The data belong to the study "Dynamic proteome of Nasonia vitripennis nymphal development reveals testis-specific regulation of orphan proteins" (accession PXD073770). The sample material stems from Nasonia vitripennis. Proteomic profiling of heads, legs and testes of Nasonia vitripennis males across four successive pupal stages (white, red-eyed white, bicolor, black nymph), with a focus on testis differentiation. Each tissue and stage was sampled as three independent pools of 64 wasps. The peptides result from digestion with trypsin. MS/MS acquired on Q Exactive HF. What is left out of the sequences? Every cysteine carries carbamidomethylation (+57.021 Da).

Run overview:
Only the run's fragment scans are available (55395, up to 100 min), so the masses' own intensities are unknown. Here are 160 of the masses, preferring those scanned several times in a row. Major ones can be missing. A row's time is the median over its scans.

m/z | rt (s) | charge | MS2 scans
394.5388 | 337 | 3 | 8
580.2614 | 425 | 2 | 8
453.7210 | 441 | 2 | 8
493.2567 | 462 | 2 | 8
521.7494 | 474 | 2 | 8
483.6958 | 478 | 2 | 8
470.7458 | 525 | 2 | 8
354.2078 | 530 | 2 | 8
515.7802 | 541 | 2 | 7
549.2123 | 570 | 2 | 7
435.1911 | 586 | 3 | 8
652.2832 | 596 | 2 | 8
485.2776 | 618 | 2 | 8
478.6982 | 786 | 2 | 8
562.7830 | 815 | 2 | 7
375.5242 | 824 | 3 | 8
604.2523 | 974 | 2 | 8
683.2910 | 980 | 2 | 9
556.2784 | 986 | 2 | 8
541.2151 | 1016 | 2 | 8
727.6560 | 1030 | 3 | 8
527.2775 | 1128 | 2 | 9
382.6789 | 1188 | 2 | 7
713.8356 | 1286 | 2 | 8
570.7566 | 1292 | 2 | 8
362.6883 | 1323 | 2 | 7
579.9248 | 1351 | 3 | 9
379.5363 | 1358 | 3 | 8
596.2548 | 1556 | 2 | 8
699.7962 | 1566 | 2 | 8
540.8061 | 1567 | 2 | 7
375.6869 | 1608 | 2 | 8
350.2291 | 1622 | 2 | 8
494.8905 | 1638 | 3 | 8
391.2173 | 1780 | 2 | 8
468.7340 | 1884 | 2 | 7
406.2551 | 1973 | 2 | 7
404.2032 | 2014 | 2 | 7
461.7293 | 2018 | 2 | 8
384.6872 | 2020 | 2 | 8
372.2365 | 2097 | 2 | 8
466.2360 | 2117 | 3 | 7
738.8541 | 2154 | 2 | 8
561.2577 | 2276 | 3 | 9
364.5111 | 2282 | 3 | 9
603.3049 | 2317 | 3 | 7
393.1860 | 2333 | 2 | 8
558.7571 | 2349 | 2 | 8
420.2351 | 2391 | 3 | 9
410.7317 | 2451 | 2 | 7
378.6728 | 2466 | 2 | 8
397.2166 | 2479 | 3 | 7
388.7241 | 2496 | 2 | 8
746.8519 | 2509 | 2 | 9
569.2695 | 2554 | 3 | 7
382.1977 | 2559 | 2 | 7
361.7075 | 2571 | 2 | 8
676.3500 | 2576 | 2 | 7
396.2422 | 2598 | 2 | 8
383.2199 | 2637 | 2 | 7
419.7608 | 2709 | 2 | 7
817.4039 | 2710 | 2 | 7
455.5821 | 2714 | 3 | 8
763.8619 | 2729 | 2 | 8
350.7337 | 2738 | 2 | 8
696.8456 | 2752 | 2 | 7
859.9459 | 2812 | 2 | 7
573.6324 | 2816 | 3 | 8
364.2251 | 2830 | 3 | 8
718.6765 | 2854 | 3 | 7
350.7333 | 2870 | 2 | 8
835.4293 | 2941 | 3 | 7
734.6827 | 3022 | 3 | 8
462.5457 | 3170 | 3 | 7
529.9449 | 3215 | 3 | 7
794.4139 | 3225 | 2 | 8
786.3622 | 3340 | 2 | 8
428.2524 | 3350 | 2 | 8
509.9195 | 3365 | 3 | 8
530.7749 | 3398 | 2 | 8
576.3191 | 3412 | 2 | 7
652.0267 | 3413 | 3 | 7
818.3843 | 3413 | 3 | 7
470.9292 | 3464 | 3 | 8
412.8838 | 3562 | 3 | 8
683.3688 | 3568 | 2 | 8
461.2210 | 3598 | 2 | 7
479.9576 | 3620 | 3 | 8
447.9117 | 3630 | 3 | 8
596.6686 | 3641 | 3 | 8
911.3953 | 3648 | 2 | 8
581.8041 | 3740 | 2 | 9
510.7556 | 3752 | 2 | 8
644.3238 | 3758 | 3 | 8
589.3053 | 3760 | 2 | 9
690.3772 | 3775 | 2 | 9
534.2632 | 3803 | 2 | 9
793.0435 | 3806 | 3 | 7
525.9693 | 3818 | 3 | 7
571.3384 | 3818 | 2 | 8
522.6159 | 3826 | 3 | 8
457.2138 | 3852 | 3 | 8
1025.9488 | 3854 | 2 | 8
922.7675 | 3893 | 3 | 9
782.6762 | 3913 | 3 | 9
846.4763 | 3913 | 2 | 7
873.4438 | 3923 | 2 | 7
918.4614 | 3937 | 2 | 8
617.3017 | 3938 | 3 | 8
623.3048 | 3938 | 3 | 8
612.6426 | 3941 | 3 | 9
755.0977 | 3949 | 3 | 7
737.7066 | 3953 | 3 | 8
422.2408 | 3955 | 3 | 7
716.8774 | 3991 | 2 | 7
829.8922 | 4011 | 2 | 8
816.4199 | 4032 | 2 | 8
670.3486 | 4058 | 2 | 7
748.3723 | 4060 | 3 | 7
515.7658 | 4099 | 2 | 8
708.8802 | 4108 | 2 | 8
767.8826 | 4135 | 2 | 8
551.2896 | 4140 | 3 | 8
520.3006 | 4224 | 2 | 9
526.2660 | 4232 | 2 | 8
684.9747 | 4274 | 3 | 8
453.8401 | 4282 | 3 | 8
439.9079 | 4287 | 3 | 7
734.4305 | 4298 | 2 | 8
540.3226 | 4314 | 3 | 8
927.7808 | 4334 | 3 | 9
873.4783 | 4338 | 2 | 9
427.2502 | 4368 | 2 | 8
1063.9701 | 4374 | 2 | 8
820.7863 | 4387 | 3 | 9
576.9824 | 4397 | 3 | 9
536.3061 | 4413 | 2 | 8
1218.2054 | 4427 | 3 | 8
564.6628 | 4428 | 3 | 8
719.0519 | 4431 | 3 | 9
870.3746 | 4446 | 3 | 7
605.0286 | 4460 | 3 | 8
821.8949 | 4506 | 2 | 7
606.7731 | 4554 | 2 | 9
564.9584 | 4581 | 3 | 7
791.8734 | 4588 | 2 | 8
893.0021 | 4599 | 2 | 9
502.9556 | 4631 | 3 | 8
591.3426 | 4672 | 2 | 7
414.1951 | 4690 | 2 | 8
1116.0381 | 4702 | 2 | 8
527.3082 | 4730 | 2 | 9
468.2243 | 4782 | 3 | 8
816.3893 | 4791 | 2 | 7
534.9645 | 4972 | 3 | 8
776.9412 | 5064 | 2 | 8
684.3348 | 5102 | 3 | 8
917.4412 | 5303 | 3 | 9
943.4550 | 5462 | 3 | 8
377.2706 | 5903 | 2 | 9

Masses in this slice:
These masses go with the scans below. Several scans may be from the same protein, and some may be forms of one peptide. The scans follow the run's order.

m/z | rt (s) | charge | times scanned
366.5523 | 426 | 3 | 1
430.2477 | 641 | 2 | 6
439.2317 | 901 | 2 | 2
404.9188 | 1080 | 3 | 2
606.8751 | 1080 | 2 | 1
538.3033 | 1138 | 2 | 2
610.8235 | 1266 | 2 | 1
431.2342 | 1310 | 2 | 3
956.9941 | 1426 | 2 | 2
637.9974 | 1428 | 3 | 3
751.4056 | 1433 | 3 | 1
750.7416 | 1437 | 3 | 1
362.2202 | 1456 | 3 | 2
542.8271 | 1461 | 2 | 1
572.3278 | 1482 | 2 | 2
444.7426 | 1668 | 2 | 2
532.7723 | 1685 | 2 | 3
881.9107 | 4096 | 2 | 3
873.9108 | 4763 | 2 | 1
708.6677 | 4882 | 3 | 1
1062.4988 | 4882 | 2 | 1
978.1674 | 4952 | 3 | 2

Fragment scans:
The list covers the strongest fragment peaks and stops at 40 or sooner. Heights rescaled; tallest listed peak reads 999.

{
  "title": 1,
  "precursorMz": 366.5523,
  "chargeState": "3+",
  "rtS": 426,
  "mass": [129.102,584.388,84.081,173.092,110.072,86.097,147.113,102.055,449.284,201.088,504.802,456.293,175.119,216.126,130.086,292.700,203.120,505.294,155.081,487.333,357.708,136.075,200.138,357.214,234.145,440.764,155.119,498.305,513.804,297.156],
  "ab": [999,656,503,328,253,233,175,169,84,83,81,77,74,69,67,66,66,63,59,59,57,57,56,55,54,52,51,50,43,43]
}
Peak assignments: y1 = 147.11, y4 = 487.33, y5 = 584.39, y5++ = 292.70, y8++ = 449.28, y9++ = 513.80, b2 = 201.09, y1-H2O = 129.10, y1-NH3 = 130.09, y3-NH3++ = 200.14, y8-NH3++ = 440.76, y9-H2O++ = 504.80, y9-NH3++ = 505.29, b6-H2O++ = 297.16, a2 = 173.09, imm K-NH3 = 84.08, imm L/I = 86.10, imm E = 102.06
Proposed peptide: AENAKPALRK
P(correct): 0.99
From: Uncharacterized protein (A0A7M7Q8T5)

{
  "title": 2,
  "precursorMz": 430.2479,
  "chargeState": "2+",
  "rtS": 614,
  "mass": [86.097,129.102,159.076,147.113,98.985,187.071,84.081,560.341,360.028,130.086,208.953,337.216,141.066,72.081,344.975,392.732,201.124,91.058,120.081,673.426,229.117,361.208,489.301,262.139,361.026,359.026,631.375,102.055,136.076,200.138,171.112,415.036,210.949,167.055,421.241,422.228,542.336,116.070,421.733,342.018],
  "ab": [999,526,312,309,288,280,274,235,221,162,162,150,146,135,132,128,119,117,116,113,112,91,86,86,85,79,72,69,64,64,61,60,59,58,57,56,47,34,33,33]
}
Peak assignments: y1 = 147.11, y2 = 262.14, y3 = 361.21, y4 = 489.30, y5 = 560.34, y6 = 673.43, y6++ = 337.22, b2 = 187.07, y1-H2O = 129.10, y1-NH3 = 130.09, y5-H2O = 542.34, y7-H2O++ = 392.73, a2 = 159.08, precursor-H2O++ = 421.24, precursor-NH3++ = 421.73, internal-AK = 200.14, imm V = 72.08, imm K-NH3 = 84.08, imm L/I = 86.10, imm E = 102.06
Proposed peptide: GEIAKVDK
P(correct): 0.99
From: Uncharacterized protein (A0A7M7Q8T5)

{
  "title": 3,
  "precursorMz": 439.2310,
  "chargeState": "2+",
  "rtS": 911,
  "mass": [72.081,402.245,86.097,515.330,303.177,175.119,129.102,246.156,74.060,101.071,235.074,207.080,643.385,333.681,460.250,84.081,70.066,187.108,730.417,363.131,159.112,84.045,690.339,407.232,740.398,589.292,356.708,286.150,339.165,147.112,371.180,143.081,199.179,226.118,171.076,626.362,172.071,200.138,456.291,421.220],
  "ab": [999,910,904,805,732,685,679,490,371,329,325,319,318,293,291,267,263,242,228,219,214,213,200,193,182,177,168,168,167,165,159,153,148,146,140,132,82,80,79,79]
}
Peak assignments: y1 = 175.12, y2 = 303.18, y3 = 402.25, y4 = 515.33, y5 = 643.39, y6 = 730.42, b2 = 235.07, b3 = 363.13, y2-NH3 = 286.15, y5-NH3 = 626.36, y6-H2O++ = 356.71, b2-CH4SO = 171.08, a2 = 207.08, precursor-CH4SO++ = 407.23, imm V = 72.08, imm Q-NH3 = 84.05, imm L/I = 86.10, imm Q = 101.07
Proposed peptide: M[Oxidation]SQLVQR
P(correct): 0.99
From: Uncharacterized protein (A0A7M7Q8T5)

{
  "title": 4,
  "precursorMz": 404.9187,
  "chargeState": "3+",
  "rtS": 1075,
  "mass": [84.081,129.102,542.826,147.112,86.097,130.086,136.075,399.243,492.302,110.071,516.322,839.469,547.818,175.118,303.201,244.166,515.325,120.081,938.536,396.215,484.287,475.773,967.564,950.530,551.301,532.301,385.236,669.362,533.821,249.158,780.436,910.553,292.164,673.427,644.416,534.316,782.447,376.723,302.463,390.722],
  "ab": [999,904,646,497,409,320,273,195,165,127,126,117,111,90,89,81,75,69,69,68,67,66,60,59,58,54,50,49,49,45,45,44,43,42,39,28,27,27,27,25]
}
Peak assignments: y1 = 147.11, y3 = 303.20, y7 = 673.43, y10++ = 492.30, y11++ = 542.83, b9 = 910.55, b10 = 967.56, b10++ = 484.29, b11++ = 533.82, y1-H2O = 129.10, y1-NH3 = 130.09, y11-NH3++ = 534.32, b8-NH3 = 780.44, b8-NH3++ = 390.72, b10-NH3 = 950.53, b10-NH3++ = 475.77, imm K-NH3 = 84.08, imm L/I = 86.10
Proposed peptide: KTGRPSGIIGVK
P(correct): 0.99
From: Uncharacterized protein (A0A7M7Q8T5)

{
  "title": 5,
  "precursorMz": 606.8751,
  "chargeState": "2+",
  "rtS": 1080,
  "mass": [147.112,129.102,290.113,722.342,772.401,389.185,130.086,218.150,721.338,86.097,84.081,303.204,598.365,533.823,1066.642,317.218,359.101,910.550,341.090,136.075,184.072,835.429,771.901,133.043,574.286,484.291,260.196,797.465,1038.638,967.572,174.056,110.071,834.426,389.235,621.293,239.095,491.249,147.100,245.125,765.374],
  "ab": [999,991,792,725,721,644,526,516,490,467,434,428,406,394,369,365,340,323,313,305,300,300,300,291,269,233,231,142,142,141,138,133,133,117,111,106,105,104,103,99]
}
Same neutral mass as scan 4, in a different charge state and at about the same time. Shared peaks include scan 4's b9, b10, b10++, b11++, y1 and y3.
Peak assignments: y1 = 147.11, y3 = 303.20, b8 = 797.47, b9 = 910.55, b10 = 967.57, b10++ = 484.29, b11 = 1066.64, b11++ = 533.82, y1-H2O = 129.10, y1-NH3 = 130.09, precursor-NH3++ = 598.37, imm K-NH3 = 84.08, imm L/I = 86.10
Proposed peptide: KTGRPSGIIGVK
P(correct): 0.90
From: Uncharacterized protein (A0A7M7Q8T5)

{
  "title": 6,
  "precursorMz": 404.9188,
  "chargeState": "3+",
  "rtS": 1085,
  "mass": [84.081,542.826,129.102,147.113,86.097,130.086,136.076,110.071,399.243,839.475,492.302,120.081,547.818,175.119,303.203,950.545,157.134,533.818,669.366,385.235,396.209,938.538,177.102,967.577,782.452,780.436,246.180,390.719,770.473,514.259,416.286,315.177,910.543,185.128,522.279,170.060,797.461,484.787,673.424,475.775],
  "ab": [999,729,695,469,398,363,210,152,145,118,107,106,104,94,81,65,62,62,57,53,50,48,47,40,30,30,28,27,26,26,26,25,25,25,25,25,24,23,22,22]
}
Same precursor as scan 4 and at about the same time. Shared peaks include that scan's b9, b10, b11++, y1, y3, y7, y10++ and y11++.
Peak assignments: y1 = 147.11, y2 = 246.18, y3 = 303.20, y4 = 416.29, y7 = 673.42, y8 = 770.47, y10++ = 492.30, y11++ = 542.83, b8 = 797.46, b9 = 910.54, b10 = 967.58, b11++ = 533.82, y1-H2O = 129.10, y1-NH3 = 130.09, b8-NH3 = 780.44, b8-NH3++ = 390.72, b10-NH3 = 950.55, b10-NH3++ = 475.78, internal-TGR = 315.18, imm K-NH3 = 84.08, imm L/I = 86.10
Proposed peptide: KTGRPSGIIGVK
P(correct): 0.99
From: Uncharacterized protein (A0A7M7Q8T5)

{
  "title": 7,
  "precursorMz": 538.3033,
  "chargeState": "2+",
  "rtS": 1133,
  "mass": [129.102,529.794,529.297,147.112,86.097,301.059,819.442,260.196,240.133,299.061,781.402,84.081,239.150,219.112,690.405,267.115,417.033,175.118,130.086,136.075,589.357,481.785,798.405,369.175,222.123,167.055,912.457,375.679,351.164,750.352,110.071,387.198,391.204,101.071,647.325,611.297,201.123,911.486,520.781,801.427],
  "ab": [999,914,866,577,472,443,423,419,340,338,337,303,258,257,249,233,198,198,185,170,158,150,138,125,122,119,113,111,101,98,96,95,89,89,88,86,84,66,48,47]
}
Peak assignments: y1 = 147.11, y2 = 260.20, y5 = 589.36, y6 = 690.41, y7 = 819.44, y1-H2O = 129.10, y1-NH3 = 130.09, y7-H2O = 801.43, b2-H2O = 239.15, b2-NH3 = 240.13, b3-NH3 = 369.18, b7-H2O = 798.41, b8-H2O = 911.49, b8-NH3 = 912.46, a1 = 101.07, precursor-H2O++ = 529.30, precursor-NH3++ = 529.79, internal-SL = 201.12, imm K-NH3 = 84.08, imm L/I = 86.10
Proposed peptide: QKETSLELK
P(correct): 0.99
From: Uncharacterized protein (A0A7M7Q8T5)

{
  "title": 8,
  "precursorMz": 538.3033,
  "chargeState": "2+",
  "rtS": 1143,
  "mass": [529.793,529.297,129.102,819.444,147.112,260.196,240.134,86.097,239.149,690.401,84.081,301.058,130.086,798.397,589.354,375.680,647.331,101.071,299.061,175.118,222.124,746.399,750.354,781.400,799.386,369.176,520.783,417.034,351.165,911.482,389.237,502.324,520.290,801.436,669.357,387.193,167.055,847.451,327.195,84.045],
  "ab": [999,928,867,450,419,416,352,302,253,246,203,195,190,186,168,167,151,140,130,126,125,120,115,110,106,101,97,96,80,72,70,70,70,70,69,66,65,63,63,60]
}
Same precursor as scan 7 and at about the same time. Recurring here: that scan's y1, y2, y5, y6 and y7.
Peak assignments: y1 = 147.11, y2 = 260.20, y3 = 389.24, y4 = 502.32, y5 = 589.35, y6 = 690.40, y7 = 819.44, y1-H2O = 129.10, y1-NH3 = 130.09, y7-H2O = 801.44, b2-H2O = 239.15, b2-NH3 = 240.13, b3-NH3 = 369.18, b6-H2O = 669.36, b7-H2O = 798.40, b7-NH3 = 799.39, b8-H2O = 911.48, a1 = 101.07, precursor-H2O++ = 529.30, precursor-NH3++ = 529.79, imm E-H2O = 84.05, imm K-NH3 = 84.08, imm L/I = 86.10
Proposed peptide: QKETSLELK
P(correct): 0.99
From: Uncharacterized protein (A0A7M7Q8T5)

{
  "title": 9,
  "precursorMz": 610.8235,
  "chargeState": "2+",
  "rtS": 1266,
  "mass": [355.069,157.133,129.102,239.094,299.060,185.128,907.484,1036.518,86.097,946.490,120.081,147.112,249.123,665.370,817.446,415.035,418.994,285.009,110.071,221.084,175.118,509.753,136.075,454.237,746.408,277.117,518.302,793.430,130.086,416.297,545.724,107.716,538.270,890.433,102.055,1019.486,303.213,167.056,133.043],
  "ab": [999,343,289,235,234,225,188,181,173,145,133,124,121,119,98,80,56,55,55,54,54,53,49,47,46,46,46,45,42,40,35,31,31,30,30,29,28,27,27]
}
Peak assignments: y1 = 175.12, y2 = 303.21, y4 = 518.30, y5 = 665.37, y6 = 793.43, y7++ = 454.24, y8 = 1036.52, b2 = 185.13, y8-NH3 = 1019.49, y8-H2O++ = 509.75, a2 = 157.13, imm L/I = 86.10, imm E = 102.06, imm F = 120.08
Proposed peptide: ALENQFNTKR
P(correct): 0.99
From: Uncharacterized protein (A0A7M7Q8T5)
Probably mixed in: FEEATNDLRK, charge 2, m/z 611.81; its peaks: y1 = 147.11, b2 = 277.12, y3 = 416.30, y6 = 746.41, y7 = 817.45, y8 = 946.49

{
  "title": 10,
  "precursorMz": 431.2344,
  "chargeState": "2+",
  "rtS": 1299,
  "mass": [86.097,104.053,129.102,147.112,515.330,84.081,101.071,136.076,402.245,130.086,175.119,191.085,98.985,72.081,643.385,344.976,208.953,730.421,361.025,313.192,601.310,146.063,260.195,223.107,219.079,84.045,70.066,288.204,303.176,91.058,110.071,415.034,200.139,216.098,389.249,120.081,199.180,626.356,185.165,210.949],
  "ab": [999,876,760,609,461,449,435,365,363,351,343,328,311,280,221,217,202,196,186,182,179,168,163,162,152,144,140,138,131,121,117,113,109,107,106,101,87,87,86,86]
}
Relative to scan 3, this peptide measures about 15.99 Da lighter. Recurring here: scan 3's y1, y2, y3, y4, y5 and y6. Shifted by that mass: scan 3's b2 to 219.08.
Peak assignments: y1 = 175.12, y2 = 303.18, y3 = 402.25, y4 = 515.33, y5 = 643.39, y6 = 730.42, b2 = 219.08, y5-NH3 = 626.36, a2 = 191.09, internal-SQ = 216.10, imm V = 72.08, imm Q-NH3 = 84.05, imm L/I = 86.10, imm Q = 101.07, imm M = 104.05
Proposed peptide: MSQLVQR
P(correct): 0.99
From: Uncharacterized protein (A0A7M7Q8T5)

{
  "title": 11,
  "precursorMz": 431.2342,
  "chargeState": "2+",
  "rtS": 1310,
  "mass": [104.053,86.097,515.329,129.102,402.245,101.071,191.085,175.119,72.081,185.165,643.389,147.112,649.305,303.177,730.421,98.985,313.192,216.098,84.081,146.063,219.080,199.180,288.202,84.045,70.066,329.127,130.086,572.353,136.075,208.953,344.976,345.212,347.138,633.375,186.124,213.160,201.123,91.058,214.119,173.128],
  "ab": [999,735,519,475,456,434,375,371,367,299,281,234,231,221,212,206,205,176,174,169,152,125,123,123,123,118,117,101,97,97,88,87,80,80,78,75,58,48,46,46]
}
Same precursor as scan 10 and at about the same time. Shared peaks include scan 10's b2, y1, y2, y3, y4, y5 and y6.
Peak assignments: y1 = 175.12, y2 = 303.18, y3 = 402.25, y4 = 515.33, y5 = 643.39, y6 = 730.42, b2 = 219.08, b3 = 347.14, b3-H2O = 329.13, a2 = 191.09, internal-LV-CO = 185.17, internal-LV = 213.16, internal-SQ = 216.10, imm V = 72.08, imm Q-NH3 = 84.05, imm L/I = 86.10, imm Q = 101.07, imm M = 104.05
Proposed peptide: MSQLVQR
P(correct): 0.99
From: Uncharacterized protein (A0A7M7Q8T5)

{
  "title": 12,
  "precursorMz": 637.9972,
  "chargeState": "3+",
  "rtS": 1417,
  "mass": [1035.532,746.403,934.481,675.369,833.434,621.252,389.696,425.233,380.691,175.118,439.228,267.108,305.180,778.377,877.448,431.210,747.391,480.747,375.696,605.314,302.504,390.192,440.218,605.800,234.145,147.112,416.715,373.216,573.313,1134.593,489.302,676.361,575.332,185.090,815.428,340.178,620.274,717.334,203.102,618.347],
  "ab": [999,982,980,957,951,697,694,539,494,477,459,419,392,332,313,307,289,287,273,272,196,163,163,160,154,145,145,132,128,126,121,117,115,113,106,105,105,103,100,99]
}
Peak assignments: y1 = 147.11, y2 = 234.15, y3 = 305.18, y5 = 489.30, y6 = 618.35, y7 = 675.37, y8 = 746.40, y9 = 833.43, y10 = 934.48, y11 = 1035.53, y12 = 1134.59, b2 = 267.11, b8 = 778.38, b8++ = 389.70, b9 = 877.45, b9++ = 439.23, y9-H2O = 815.43, b8-H2O++ = 380.69, b10-H2O++ = 480.75, internal-TT-H2O = 185.09, internal-TT = 203.10
Proposed peptide: HEKPGSAAVTTSAGEAIASK
P(correct): 0.99
From: Uncharacterized protein (A0A7M7Q8T5)

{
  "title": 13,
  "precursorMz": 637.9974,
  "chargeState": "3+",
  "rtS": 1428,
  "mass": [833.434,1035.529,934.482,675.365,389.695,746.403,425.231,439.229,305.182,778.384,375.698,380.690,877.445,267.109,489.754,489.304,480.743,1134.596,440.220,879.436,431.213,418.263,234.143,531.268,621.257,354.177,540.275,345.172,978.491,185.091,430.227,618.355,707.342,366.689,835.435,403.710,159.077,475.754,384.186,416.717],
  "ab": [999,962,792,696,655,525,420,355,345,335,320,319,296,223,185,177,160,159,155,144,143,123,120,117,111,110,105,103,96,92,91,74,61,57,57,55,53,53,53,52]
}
Same precursor as scan 12 and at about the same time. Shared peaks include that scan's y5, y6, y7, y8, y9, y10, y11 and y12.
Peak assignments: y2 = 234.14, y3 = 305.18, y4 = 418.26, y5 = 489.30, y6 = 618.36, y7 = 675.37, y8 = 746.40, y9 = 833.43, y10 = 934.48, y11 = 1035.53, y12 = 1134.60, b2 = 267.11, b7 = 707.34, b7++ = 354.18, b8 = 778.38, b8++ = 389.70, b9 = 877.45, b9++ = 439.23, b10 = 978.49, b10++ = 489.75, b11++ = 540.28, y19-NH3++ = 879.44, b5-H2O = 531.27, b7-H2O++ = 345.17, b8-H2O++ = 380.69, b9-H2O++ = 430.23, b10-H2O++ = 480.74, internal-SA = 159.08, internal-PGSAA = 384.19
Proposed peptide: HEKPGSAAVTTSAGEAIASK
P(correct): 0.99
From: Uncharacterized protein (A0A7M7Q8T5)

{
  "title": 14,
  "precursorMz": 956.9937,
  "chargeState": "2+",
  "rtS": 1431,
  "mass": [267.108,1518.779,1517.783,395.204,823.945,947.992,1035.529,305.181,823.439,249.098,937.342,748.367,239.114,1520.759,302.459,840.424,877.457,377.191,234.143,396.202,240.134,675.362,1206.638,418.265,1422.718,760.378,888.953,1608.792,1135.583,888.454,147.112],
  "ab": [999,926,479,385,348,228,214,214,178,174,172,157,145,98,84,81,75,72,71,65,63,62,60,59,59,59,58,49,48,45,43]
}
Peak assignments: y1 = 147.11, y2 = 234.14, y3 = 305.18, y4 = 418.27, y7 = 675.36, y11 = 1035.53, y17 = 1517.78, y18++ = 823.44, b2 = 267.11, b3 = 395.20, b9 = 877.46, b2-H2O = 249.10, b3-H2O = 377.19, b8-H2O = 760.38, a2 = 239.11, y18++ isotope = 823.95, y17 isotope = 1518.78
Proposed peptide: HEKPGSAAVTTSAGEAIASK selected as M+1
P(correct): 0.90
From: Uncharacterized protein (A0A7M7Q8T5)

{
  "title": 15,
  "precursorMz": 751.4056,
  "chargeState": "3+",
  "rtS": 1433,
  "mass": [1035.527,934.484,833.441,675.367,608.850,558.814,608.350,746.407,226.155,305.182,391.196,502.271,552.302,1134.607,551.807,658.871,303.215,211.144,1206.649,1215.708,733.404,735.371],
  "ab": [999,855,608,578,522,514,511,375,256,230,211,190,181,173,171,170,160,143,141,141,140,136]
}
Peak assignments: y3 = 305.18, y7 = 675.37, y8 = 746.41, y9 = 833.44, y10 = 934.48, y11 = 1035.53, y12 = 1134.61, b2 = 211.14, b11++ = 558.81, b12 = 1215.71, b12++ = 608.35, b13++ = 658.87, internal-PK = 226.16, b12++ isotope = 608.85
Proposed peptide: IPKHEKPGSAAVTTSAGEAIASK selected as M+2
P(correct): 0.90
From: Uncharacterized protein (A0A7M7Q8T5)

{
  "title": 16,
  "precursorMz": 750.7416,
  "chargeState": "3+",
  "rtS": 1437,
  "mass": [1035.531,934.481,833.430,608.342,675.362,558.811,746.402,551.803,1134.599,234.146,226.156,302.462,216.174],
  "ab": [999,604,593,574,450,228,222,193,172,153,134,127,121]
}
Compared with scan 13, the neutral mass is about 338.23 Da heavier. Recurring here: scan 13's y2, y7, y8, y9, y10, y11 and y12. Moved by the same mass, divided by the ion's charge: that scan's b8++ to 558.81 (b11++ here), b9++ to 608.34 (b12++ here).
Peak assignments: y2 = 234.15, y7 = 675.36, y8 = 746.40, y9 = 833.43, y10 = 934.48, y11 = 1035.53, y12 = 1134.60, b11++ = 558.81, b12++ = 608.34, internal-PK = 226.16
Proposed peptide: IPKHEKPGSAAVTTSAGEAIASK
P(correct): 0.90
From: Uncharacterized protein (A0A7M7Q8T5)

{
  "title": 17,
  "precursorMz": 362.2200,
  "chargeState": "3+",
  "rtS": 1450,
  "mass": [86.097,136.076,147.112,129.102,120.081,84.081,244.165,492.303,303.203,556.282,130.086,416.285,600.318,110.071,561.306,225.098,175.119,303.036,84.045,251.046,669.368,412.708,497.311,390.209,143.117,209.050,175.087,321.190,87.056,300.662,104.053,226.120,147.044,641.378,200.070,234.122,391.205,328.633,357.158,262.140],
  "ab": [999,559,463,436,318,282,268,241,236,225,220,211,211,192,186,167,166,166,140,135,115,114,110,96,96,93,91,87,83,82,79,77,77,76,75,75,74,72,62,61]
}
Against scan 4, this peptide measures about 128.10 Da lighter. Recurring here: scan 4's y1, y3 and y10++.
Peak assignments: y1 = 147.11, y3 = 303.20, y4 = 416.29, y10++ = 492.30, b6 = 556.28, b7 = 669.37, y1-H2O = 129.10, y1-NH3 = 130.09, imm K-NH3 = 84.08, imm L/I = 86.10
Proposed peptide: TGRPSGIIGVK
P(correct): 0.99
From: Uncharacterized protein (A0A7M7Q8T5)

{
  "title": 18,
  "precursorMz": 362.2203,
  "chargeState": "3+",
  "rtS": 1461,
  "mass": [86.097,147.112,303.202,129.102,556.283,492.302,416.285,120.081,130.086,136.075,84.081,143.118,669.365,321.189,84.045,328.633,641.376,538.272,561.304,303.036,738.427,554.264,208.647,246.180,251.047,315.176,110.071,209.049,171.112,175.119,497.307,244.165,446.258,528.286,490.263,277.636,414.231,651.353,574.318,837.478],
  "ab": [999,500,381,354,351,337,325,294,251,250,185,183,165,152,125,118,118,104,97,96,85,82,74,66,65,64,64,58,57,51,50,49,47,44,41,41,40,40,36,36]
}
The same precursor as scan 17 and at about the same time. Recurring here: that scan's b6, b7, y1, y3, y4 and y10++.
Peak assignments: y1 = 147.11, y2 = 246.18, y3 = 303.20, y4 = 416.29, y4++ = 208.65, y10++ = 492.30, b3 = 315.18, b6 = 556.28, b7 = 669.37, y1-H2O = 129.10, y1-NH3 = 130.09, b6-H2O = 538.27, b7-H2O = 651.35, a6 = 528.29, a7 = 641.38, internal-GI-CO = 143.12, internal-GI = 171.11, imm K-NH3 = 84.08, imm L/I = 86.10
Proposed peptide: TGRPSGIIGVK
P(correct): 0.99
From: Uncharacterized protein (A0A7M7Q8T5)

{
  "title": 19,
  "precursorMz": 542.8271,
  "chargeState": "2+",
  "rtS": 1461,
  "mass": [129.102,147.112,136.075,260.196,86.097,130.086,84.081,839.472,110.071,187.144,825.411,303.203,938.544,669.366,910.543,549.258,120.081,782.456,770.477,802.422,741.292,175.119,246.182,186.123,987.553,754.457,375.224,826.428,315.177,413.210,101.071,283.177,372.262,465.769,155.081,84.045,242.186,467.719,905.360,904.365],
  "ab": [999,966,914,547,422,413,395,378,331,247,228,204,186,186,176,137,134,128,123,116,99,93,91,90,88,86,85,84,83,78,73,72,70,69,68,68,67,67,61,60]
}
Same neutral mass as scan 18, at another charge and at about the same time. The peaks in common include that scan's b3, b7, y1, y2 and y3.
Peak assignments: y1 = 147.11, y2 = 246.18, y3 = 303.20, y8 = 770.48, b3 = 315.18, b7 = 669.37, b8 = 782.46, b9 = 839.47, b10 = 938.54, y1-H2O = 129.10, y1-NH3 = 130.09, a8 = 754.46, a10 = 910.54, imm K-NH3 = 84.08, imm L/I = 86.10
Proposed peptide: TGRPSGIIGVK
P(correct): 0.99
From: Uncharacterized protein (A0A7M7Q8T5)

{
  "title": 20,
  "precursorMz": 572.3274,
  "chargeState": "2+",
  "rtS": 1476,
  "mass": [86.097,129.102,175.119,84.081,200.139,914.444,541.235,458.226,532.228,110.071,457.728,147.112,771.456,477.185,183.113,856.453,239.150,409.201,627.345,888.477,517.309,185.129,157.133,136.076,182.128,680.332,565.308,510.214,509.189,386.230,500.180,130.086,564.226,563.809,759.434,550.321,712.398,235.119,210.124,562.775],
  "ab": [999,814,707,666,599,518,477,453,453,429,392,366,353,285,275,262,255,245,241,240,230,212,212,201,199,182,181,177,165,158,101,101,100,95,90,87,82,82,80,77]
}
Peak assignments: y1 = 175.12, y4 = 517.31, y6 = 759.43, y7 = 888.48, b5 = 627.35, b7 = 856.45, b2-NH3 = 239.15, precursor-NH3++ = 563.81, imm L/I = 86.10
Proposed peptide: VRELETQLR
P(correct): 0.99
From: Uncharacterized protein (A0A7M7Q8T5)

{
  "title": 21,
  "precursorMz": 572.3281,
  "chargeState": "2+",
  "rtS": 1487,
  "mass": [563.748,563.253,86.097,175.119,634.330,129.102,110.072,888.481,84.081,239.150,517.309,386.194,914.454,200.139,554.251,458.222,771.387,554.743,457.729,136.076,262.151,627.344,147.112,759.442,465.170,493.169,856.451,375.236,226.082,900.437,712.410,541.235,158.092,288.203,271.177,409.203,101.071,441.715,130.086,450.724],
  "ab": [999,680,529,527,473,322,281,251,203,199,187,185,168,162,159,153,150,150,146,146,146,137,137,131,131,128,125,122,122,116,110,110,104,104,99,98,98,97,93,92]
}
The same precursor as scan 20 and at about the same time. Recurring here: scan 20's b5, b7, y1, y4, y6 and y7.
Peak assignments: y1 = 175.12, y2 = 288.20, y4 = 517.31, y6 = 759.44, y7 = 888.48, b5 = 627.34, b7 = 856.45, y1-NH3 = 158.09, y2-NH3 = 271.18, b2-NH3 = 239.15, imm L/I = 86.10, imm Q = 101.07
Proposed peptide: VRELETQLR
P(correct): 0.99
From: Uncharacterized protein (A0A7M7Q8T5)

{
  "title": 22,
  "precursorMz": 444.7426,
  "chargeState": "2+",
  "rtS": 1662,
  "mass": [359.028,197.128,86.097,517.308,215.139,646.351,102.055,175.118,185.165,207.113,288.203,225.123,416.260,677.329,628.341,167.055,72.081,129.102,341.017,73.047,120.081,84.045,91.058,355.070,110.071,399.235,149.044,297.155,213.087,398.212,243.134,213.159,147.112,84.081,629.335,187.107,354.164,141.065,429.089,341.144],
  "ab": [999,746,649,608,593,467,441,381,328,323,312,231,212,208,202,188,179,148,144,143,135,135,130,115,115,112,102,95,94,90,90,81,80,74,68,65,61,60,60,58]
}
Compared with scan 21, this peptide measures about 255.17 Da lighter. The peaks in common include scan 21's y1, y2 and y4.
Peak assignments: y1 = 175.12, y2 = 288.20, y3 = 416.26, y4 = 517.31, y5 = 646.35, b2 = 243.13, y3-NH3 = 399.24, y5-H2O = 628.34, b2-H2O = 225.12, b3-H2O = 354.16, a1 = 102.06, a2 = 215.14, imm E-H2O = 84.05, imm L/I = 86.10
Proposed peptide: ELETQLR
P(correct): 0.99
From: Uncharacterized protein (A0A7M7Q8T5)

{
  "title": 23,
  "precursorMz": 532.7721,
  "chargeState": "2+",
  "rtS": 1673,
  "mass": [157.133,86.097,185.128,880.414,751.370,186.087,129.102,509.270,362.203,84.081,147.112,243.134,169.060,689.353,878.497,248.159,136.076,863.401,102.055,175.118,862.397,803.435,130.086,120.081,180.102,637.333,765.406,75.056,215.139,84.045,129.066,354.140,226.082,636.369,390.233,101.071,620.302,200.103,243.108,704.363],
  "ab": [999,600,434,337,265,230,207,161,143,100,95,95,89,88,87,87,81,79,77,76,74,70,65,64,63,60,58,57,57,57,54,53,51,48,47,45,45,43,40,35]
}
Relative to scan 9, the neutral mass is about 156.10 Da lighter. Shared peaks include that scan's b2. Shifted by that mass: scan 9's y2 to 147.11 (y1 here), y4 to 362.20 (y3 here), y5 to 509.27 (y4 here), y6 to 637.33 (y5 here), y8 to 880.41 (y7 here).
Peak assignments: y1 = 147.11, y2 = 248.16, y3 = 362.20, y4 = 509.27, y5 = 637.33, y6 = 751.37, y7 = 880.41, b2 = 185.13, y1-H2O = 129.10, y1-NH3 = 130.09, y5-NH3 = 620.30, y7-H2O = 862.40, a2 = 157.13, internal-LE-CO = 215.14, internal-NQ = 243.11, internal-LE = 243.13, imm E-H2O = 84.05, imm K-NH3 = 84.08, imm L/I = 86.10, imm Q = 101.07, imm E = 102.06, imm F = 120.08, y7-H2O isotope = 863.40
Proposed peptide: ALENQFNTK
P(correct): 0.99
From: Uncharacterized protein (A0A7M7Q8T5)

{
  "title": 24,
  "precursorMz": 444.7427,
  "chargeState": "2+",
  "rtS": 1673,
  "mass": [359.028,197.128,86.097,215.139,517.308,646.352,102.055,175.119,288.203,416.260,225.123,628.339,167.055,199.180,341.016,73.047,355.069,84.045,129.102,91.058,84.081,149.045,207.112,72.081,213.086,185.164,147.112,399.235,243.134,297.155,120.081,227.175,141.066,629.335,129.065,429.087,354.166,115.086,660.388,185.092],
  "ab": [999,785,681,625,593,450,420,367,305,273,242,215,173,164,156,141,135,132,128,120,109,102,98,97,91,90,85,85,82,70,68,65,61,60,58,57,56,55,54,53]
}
Same precursor as scan 22 and at about the same time. Shared peaks include that scan's b2, y1, y2, y3, y4 and y5.
Peak assignments: y1 = 175.12, y2 = 288.20, y3 = 416.26, y4 = 517.31, y5 = 646.35, b2 = 243.13, y3-NH3 = 399.24, y5-H2O = 628.34, b2-H2O = 225.12, b3-H2O = 354.17, a1 = 102.06, a2 = 215.14, imm E-H2O = 84.05, imm L/I = 86.10
Proposed peptide: ELETQLR
P(correct): 0.99
From: Uncharacterized protein (A0A7M7Q8T5)

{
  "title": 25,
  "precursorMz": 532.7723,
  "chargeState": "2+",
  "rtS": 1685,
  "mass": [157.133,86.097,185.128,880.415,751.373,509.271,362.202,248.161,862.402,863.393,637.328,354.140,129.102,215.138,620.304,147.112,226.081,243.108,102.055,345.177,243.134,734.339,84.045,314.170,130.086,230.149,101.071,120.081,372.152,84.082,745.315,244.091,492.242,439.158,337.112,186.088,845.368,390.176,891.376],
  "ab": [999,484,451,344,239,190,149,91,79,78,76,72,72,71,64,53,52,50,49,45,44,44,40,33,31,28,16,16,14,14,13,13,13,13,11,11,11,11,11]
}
The same precursor as scan 23 and at about the same time. Recurring here: scan 23's b2, y1, y2, y3, y4, y5, y6 and y7.
Peak assignments: y1 = 147.11, y2 = 248.16, y3 = 362.20, y4 = 509.27, y5 = 637.33, y6 = 751.37, y7 = 880.42, b2 = 185.13, b3 = 314.17, y1-H2O = 129.10, y1-NH3 = 130.09, y2-H2O = 230.15, y3-NH3 = 345.18, y4-NH3 = 492.24, y5-NH3 = 620.30, y6-NH3 = 734.34, y7-H2O = 862.40, y7-NH3 = 863.39, a2 = 157.13, internal-LE-CO = 215.14, internal-EN-H2O = 226.08, internal-NQ = 243.11, internal-LE = 243.13, internal-EN = 244.09, internal-ENQ-H2O = 354.14, internal-ENQ = 372.15, internal-NQF = 390.18, imm E-H2O = 84.05, imm K-NH3 = 84.08, imm L/I = 86.10, imm Q = 101.07, imm E = 102.06, imm F = 120.08
Proposed peptide: ALENQFNTK
P(correct): 0.99
From: Uncharacterized protein (A0A7M7Q8T5)

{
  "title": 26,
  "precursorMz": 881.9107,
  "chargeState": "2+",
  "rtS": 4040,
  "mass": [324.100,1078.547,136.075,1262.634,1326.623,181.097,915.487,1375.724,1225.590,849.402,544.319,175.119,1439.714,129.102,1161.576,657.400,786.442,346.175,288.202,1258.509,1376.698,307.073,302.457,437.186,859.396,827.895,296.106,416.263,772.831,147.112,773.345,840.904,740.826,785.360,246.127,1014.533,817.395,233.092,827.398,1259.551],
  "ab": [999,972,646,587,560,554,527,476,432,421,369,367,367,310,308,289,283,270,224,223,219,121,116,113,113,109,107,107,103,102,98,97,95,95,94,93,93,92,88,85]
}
Peak assignments: y1 = 175.12, y2 = 288.20, y3 = 416.26, y4 = 544.32, y5 = 657.40, y6 = 786.44, y7 = 915.49, y8 = 1078.55, y9 = 1225.59, y10 = 1326.62, y11 = 1439.71, b2 = 324.10, b3 = 437.19, y10-CH4SO = 1262.63, y11-CH4SO = 1375.72, a2 = 296.11, imm Y = 136.08
Proposed peptide: YCLTM[Oxidation]YEEIQQLR
P(correct): 0.99
From: Uncharacterized protein (A0A7M7Q8T5)

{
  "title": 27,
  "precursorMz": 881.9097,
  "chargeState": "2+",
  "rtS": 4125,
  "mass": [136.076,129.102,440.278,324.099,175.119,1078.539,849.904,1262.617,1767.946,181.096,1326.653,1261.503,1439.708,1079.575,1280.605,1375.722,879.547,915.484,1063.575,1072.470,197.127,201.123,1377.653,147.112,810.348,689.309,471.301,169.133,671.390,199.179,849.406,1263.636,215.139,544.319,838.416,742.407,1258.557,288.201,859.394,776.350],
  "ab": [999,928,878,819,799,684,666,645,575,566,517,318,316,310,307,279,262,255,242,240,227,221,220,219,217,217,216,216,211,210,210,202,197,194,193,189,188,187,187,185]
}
The same precursor as scan 26. The peaks in common include scan 26's b2, y1, y2, y4, y7, y8 and y11.
Peak assignments: y1 = 175.12, y2 = 288.20, y4 = 544.32, y7 = 915.48, y8 = 1078.54, y10 = 1326.65, y11 = 1439.71, b2 = 324.10, y11-CH4SO = 1375.72, precursor-CH4SO++ = 849.90, imm Y = 136.08
Proposed peptide: YCLTM[Oxidation]YEEIQQLR
P(correct): 0.99
From: Uncharacterized protein (A0A7M7Q8T5)

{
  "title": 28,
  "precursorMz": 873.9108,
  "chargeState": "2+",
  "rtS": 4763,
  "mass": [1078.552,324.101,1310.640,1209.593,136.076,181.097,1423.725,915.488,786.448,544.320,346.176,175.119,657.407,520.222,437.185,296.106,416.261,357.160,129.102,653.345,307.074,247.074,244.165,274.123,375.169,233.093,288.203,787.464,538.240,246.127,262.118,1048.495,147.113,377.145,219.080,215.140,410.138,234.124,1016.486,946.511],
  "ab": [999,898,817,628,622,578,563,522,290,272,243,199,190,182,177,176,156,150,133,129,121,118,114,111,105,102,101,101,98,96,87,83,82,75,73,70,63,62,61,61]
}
Compared with scan 27, this peptide measures about 16.00 Da lighter. Shared peaks include scan 27's b2, y1, y2, y4, y7 and y8. Shifted by that mass: that scan's y10 to 1310.64, y11 to 1423.73.
Peak assignments: y1 = 175.12, y2 = 288.20, y3 = 416.26, y4 = 544.32, y5 = 657.41, y6 = 786.45, y7 = 915.49, y8 = 1078.55, y9 = 1209.59, y10 = 1310.64, y11 = 1423.73, b2 = 324.10, b3 = 437.19, b4-H2O = 520.22, a2 = 296.11, internal-LT = 215.14, internal-CL-CO = 246.13, internal-CL = 274.12, internal-CLT-H2O = 357.16, internal-CLT = 375.17, imm Y = 136.08
Proposed peptide: YCLTMYEEIQQLR
P(correct): 0.99
From: Uncharacterized protein (A0A7M7Q8T5)

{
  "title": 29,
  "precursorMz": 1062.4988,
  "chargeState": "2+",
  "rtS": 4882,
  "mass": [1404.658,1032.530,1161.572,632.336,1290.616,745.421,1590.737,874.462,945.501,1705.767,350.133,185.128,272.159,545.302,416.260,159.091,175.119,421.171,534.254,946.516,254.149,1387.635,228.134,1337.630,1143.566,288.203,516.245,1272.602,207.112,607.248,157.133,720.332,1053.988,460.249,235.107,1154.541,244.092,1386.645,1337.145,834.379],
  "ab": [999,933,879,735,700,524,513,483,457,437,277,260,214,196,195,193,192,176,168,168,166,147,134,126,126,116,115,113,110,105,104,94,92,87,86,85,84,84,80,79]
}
Peak assignments: y1 = 175.12, y2 = 288.20, y3 = 416.26, y4 = 545.30, y5 = 632.34, y6 = 745.42, y7 = 874.46, y8 = 945.50, y9 = 1032.53, y10 = 1161.57, y11 = 1290.62, y12 = 1404.66, y13 = 1590.74, y14 = 1705.77, b2 = 185.13, b3 = 272.16, b5 = 534.25, b6 = 720.33, b7 = 834.38, y10-H2O = 1143.57, y11-H2O = 1272.60, y12-H2O = 1386.65, y12-NH3 = 1387.64, b3-H2O = 254.15, b5-H2O = 516.25, a2 = 157.13, precursor-NH3++ = 1053.99, internal-SF-CO = 207.11, internal-SF = 235.11, internal-NE = 244.09, internal-SFD = 350.13, internal-ASFD = 421.17, imm W = 159.09
Proposed peptide: IASFDWNEESAELSEQLR
P(correct): 0.99
From: Uncharacterized protein (A0A7M7Q8T5)

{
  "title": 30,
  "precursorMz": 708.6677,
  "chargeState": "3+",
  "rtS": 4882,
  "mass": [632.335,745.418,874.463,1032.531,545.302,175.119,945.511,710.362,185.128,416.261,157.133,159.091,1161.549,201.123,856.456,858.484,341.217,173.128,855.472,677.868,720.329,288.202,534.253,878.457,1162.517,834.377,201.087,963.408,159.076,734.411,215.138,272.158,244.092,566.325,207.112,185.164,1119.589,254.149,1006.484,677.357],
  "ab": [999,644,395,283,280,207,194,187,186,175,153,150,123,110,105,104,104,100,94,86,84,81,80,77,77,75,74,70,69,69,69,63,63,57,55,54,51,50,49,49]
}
Same neutral mass as scan 29, in a different charge state and at about the same time. Shared peaks include that scan's y1, y2, y3, y4, y5, y6, y7 and y9.
Peak assignments: y1 = 175.12, y2 = 288.20, y3 = 416.26, y4 = 545.30, y5 = 632.34, y6 = 745.42, y7 = 874.46, y9 = 1032.53, b2 = 185.13, b3 = 272.16, b5 = 534.25, b6 = 720.33, b7 = 834.38, b8 = 963.41, y7-H2O = 856.46, b3-H2O = 254.15, a2 = 157.13, internal-AS = 159.08, internal-LS-CO = 173.13, internal-AE = 201.09, internal-LS = 201.12, internal-NE = 244.09, imm W = 159.09
Proposed peptide: IASFDWNEESAELSEQLR
P(correct): 0.99
From: Uncharacterized protein (A0A7M7Q8T5)

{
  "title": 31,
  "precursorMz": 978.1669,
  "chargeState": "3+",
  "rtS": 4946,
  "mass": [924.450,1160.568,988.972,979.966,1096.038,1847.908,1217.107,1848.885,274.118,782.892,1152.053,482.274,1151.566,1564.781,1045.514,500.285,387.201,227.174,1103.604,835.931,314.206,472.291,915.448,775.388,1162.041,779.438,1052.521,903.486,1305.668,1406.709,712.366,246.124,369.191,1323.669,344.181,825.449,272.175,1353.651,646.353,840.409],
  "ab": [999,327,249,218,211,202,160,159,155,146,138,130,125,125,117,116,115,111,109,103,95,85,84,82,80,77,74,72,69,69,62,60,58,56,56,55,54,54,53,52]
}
Peak assignments: y5 = 646.35, y6 = 775.39, y7 = 903.49, y9 = 1103.60, y11 = 1305.67, y12 = 1406.71, y14 = 1564.78, y14++ = 782.89, y15++ = 840.41, y17 = 1847.91, y17++ = 924.45, y18++ = 988.97, y19++ = 1045.51, y20++ = 1096.04, y21++ = 1160.57, y22++ = 1217.11, y24++ = 1353.65, b2 = 227.17, b3 = 314.21, b4 = 500.29, y3-NH3 = 387.20, y17-H2O++ = 915.45, y18-H2O++ = 979.97, y21-H2O++ = 1151.57, y21-NH3++ = 1152.05, b4-H2O = 482.27, b7-H2O = 825.45, a4 = 472.29, internal-SW-CO = 246.12, internal-SW = 274.12, internal-IET = 344.18
Proposed peptide: LLSWIETLEPADGTTSDSLKEELTQR
P(correct): 0.99
From: Uncharacterized protein (A0A7M7Q8T5)

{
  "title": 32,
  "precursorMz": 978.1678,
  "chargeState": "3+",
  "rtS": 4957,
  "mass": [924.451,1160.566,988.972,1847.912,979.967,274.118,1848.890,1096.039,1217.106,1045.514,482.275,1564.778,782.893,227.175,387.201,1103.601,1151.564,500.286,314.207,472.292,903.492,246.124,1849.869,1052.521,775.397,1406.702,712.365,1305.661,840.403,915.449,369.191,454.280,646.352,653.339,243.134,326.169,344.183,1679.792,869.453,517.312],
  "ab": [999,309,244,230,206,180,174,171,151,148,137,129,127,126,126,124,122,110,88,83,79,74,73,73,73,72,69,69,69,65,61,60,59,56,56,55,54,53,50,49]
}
The same precursor as scan 31 and at about the same time. Shared peaks include that scan's y15++, y17, y17++, y18++, y19++, y20++, y21++ and y22++.
Peak assignments: y4 = 517.31, y5 = 646.35, y6 = 775.40, y7 = 903.49, y9 = 1103.60, y11 = 1305.66, y11++ = 653.34, y12 = 1406.70, y14 = 1564.78, y14++ = 782.89, y15 = 1679.79, y15++ = 840.40, y17 = 1847.91, y17++ = 924.45, y18++ = 988.97, y19++ = 1045.51, y20++ = 1096.04, y21++ = 1160.57, y22++ = 1217.11, b2 = 227.18, b3 = 314.21, b4 = 500.29, y3-NH3 = 387.20, y17-H2O++ = 915.45, y18-H2O++ = 979.97, y21-H2O++ = 1151.56, b4-H2O = 482.28, a4 = 472.29, internal-IE = 243.13, internal-SW-CO = 246.12, internal-SW = 274.12, internal-IET-H2O = 326.17, internal-IET = 344.18
Proposed peptide: LLSWIETLEPADGTTSDSLKEELTQR
P(correct): 0.99
From: Uncharacterized protein (A0A7M7Q8T5)

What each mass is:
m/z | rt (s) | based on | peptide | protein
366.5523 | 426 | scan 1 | AENAKPALRK | Uncharacterized protein (A0A7M7Q8T5)
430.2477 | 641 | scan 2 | GEIAKVDK | Uncharacterized protein (A0A7M7Q8T5)
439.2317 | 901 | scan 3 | M[Oxidation]SQLVQR | Uncharacterized protein (A0A7M7Q8T5)
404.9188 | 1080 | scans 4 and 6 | KTGRPSGIIGVK | Uncharacterized protein (A0A7M7Q8T5)
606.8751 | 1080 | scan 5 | KTGRPSGIIGVK | Uncharacterized protein (A0A7M7Q8T5)
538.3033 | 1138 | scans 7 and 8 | QKETSLELK | Uncharacterized protein (A0A7M7Q8T5)
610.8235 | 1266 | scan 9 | ALENQFNTKR | Uncharacterized protein (A0A7M7Q8T5)
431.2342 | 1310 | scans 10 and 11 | MSQLVQR | Uncharacterized protein (A0A7M7Q8T5)
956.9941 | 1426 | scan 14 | HEKPGSAAVTTSAGEAIASK selected as M+1 | Uncharacterized protein (A0A7M7Q8T5)
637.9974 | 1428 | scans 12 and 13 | HEKPGSAAVTTSAGEAIASK | Uncharacterized protein (A0A7M7Q8T5)
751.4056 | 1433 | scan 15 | IPKHEKPGSAAVTTSAGEAIASK selected as M+2 | Uncharacterized protein (A0A7M7Q8T5)
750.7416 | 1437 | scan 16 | IPKHEKPGSAAVTTSAGEAIASK | Uncharacterized protein (A0A7M7Q8T5)
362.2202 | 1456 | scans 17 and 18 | TGRPSGIIGVK | Uncharacterized protein (A0A7M7Q8T5)
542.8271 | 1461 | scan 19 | TGRPSGIIGVK | Uncharacterized protein (A0A7M7Q8T5)
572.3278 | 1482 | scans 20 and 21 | VRELETQLR | Uncharacterized protein (A0A7M7Q8T5)
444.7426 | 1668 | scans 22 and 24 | ELETQLR | Uncharacterized protein (A0A7M7Q8T5)
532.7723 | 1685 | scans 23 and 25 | ALENQFNTK | Uncharacterized protein (A0A7M7Q8T5)
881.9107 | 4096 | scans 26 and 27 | YCLTM[Oxidation]YEEIQQLR | Uncharacterized protein (A0A7M7Q8T5)
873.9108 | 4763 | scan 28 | YCLTMYEEIQQLR | Uncharacterized protein (A0A7M7Q8T5)
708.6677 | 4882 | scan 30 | IASFDWNEESAELSEQLR | Uncharacterized protein (A0A7M7Q8T5)
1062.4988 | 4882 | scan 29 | IASFDWNEESAELSEQLR | Uncharacterized protein (A0A7M7Q8T5)
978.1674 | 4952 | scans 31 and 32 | LLSWIETLEPADGTTSDSLKEELTQR | Uncharacterized protein (A0A7M7Q8T5)

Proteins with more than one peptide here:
- Scans 1, 2, 3, 4, 5, 6, 7, 8, 9, 10, 11, 12, 13, 14, 15, 16, 17, 18, 19, 20, 21, 22, 23, 24, 25, 26, 27, 28, 29, 30, 31 and 32: 15 peptides of Uncharacterized protein (A0A7M7Q8T5). These scans cover residues 20-40, 43-65, 74-83, 99-111, 168-211, 217-223, 256-264, 272-280 and 296-303 of its 668 residues.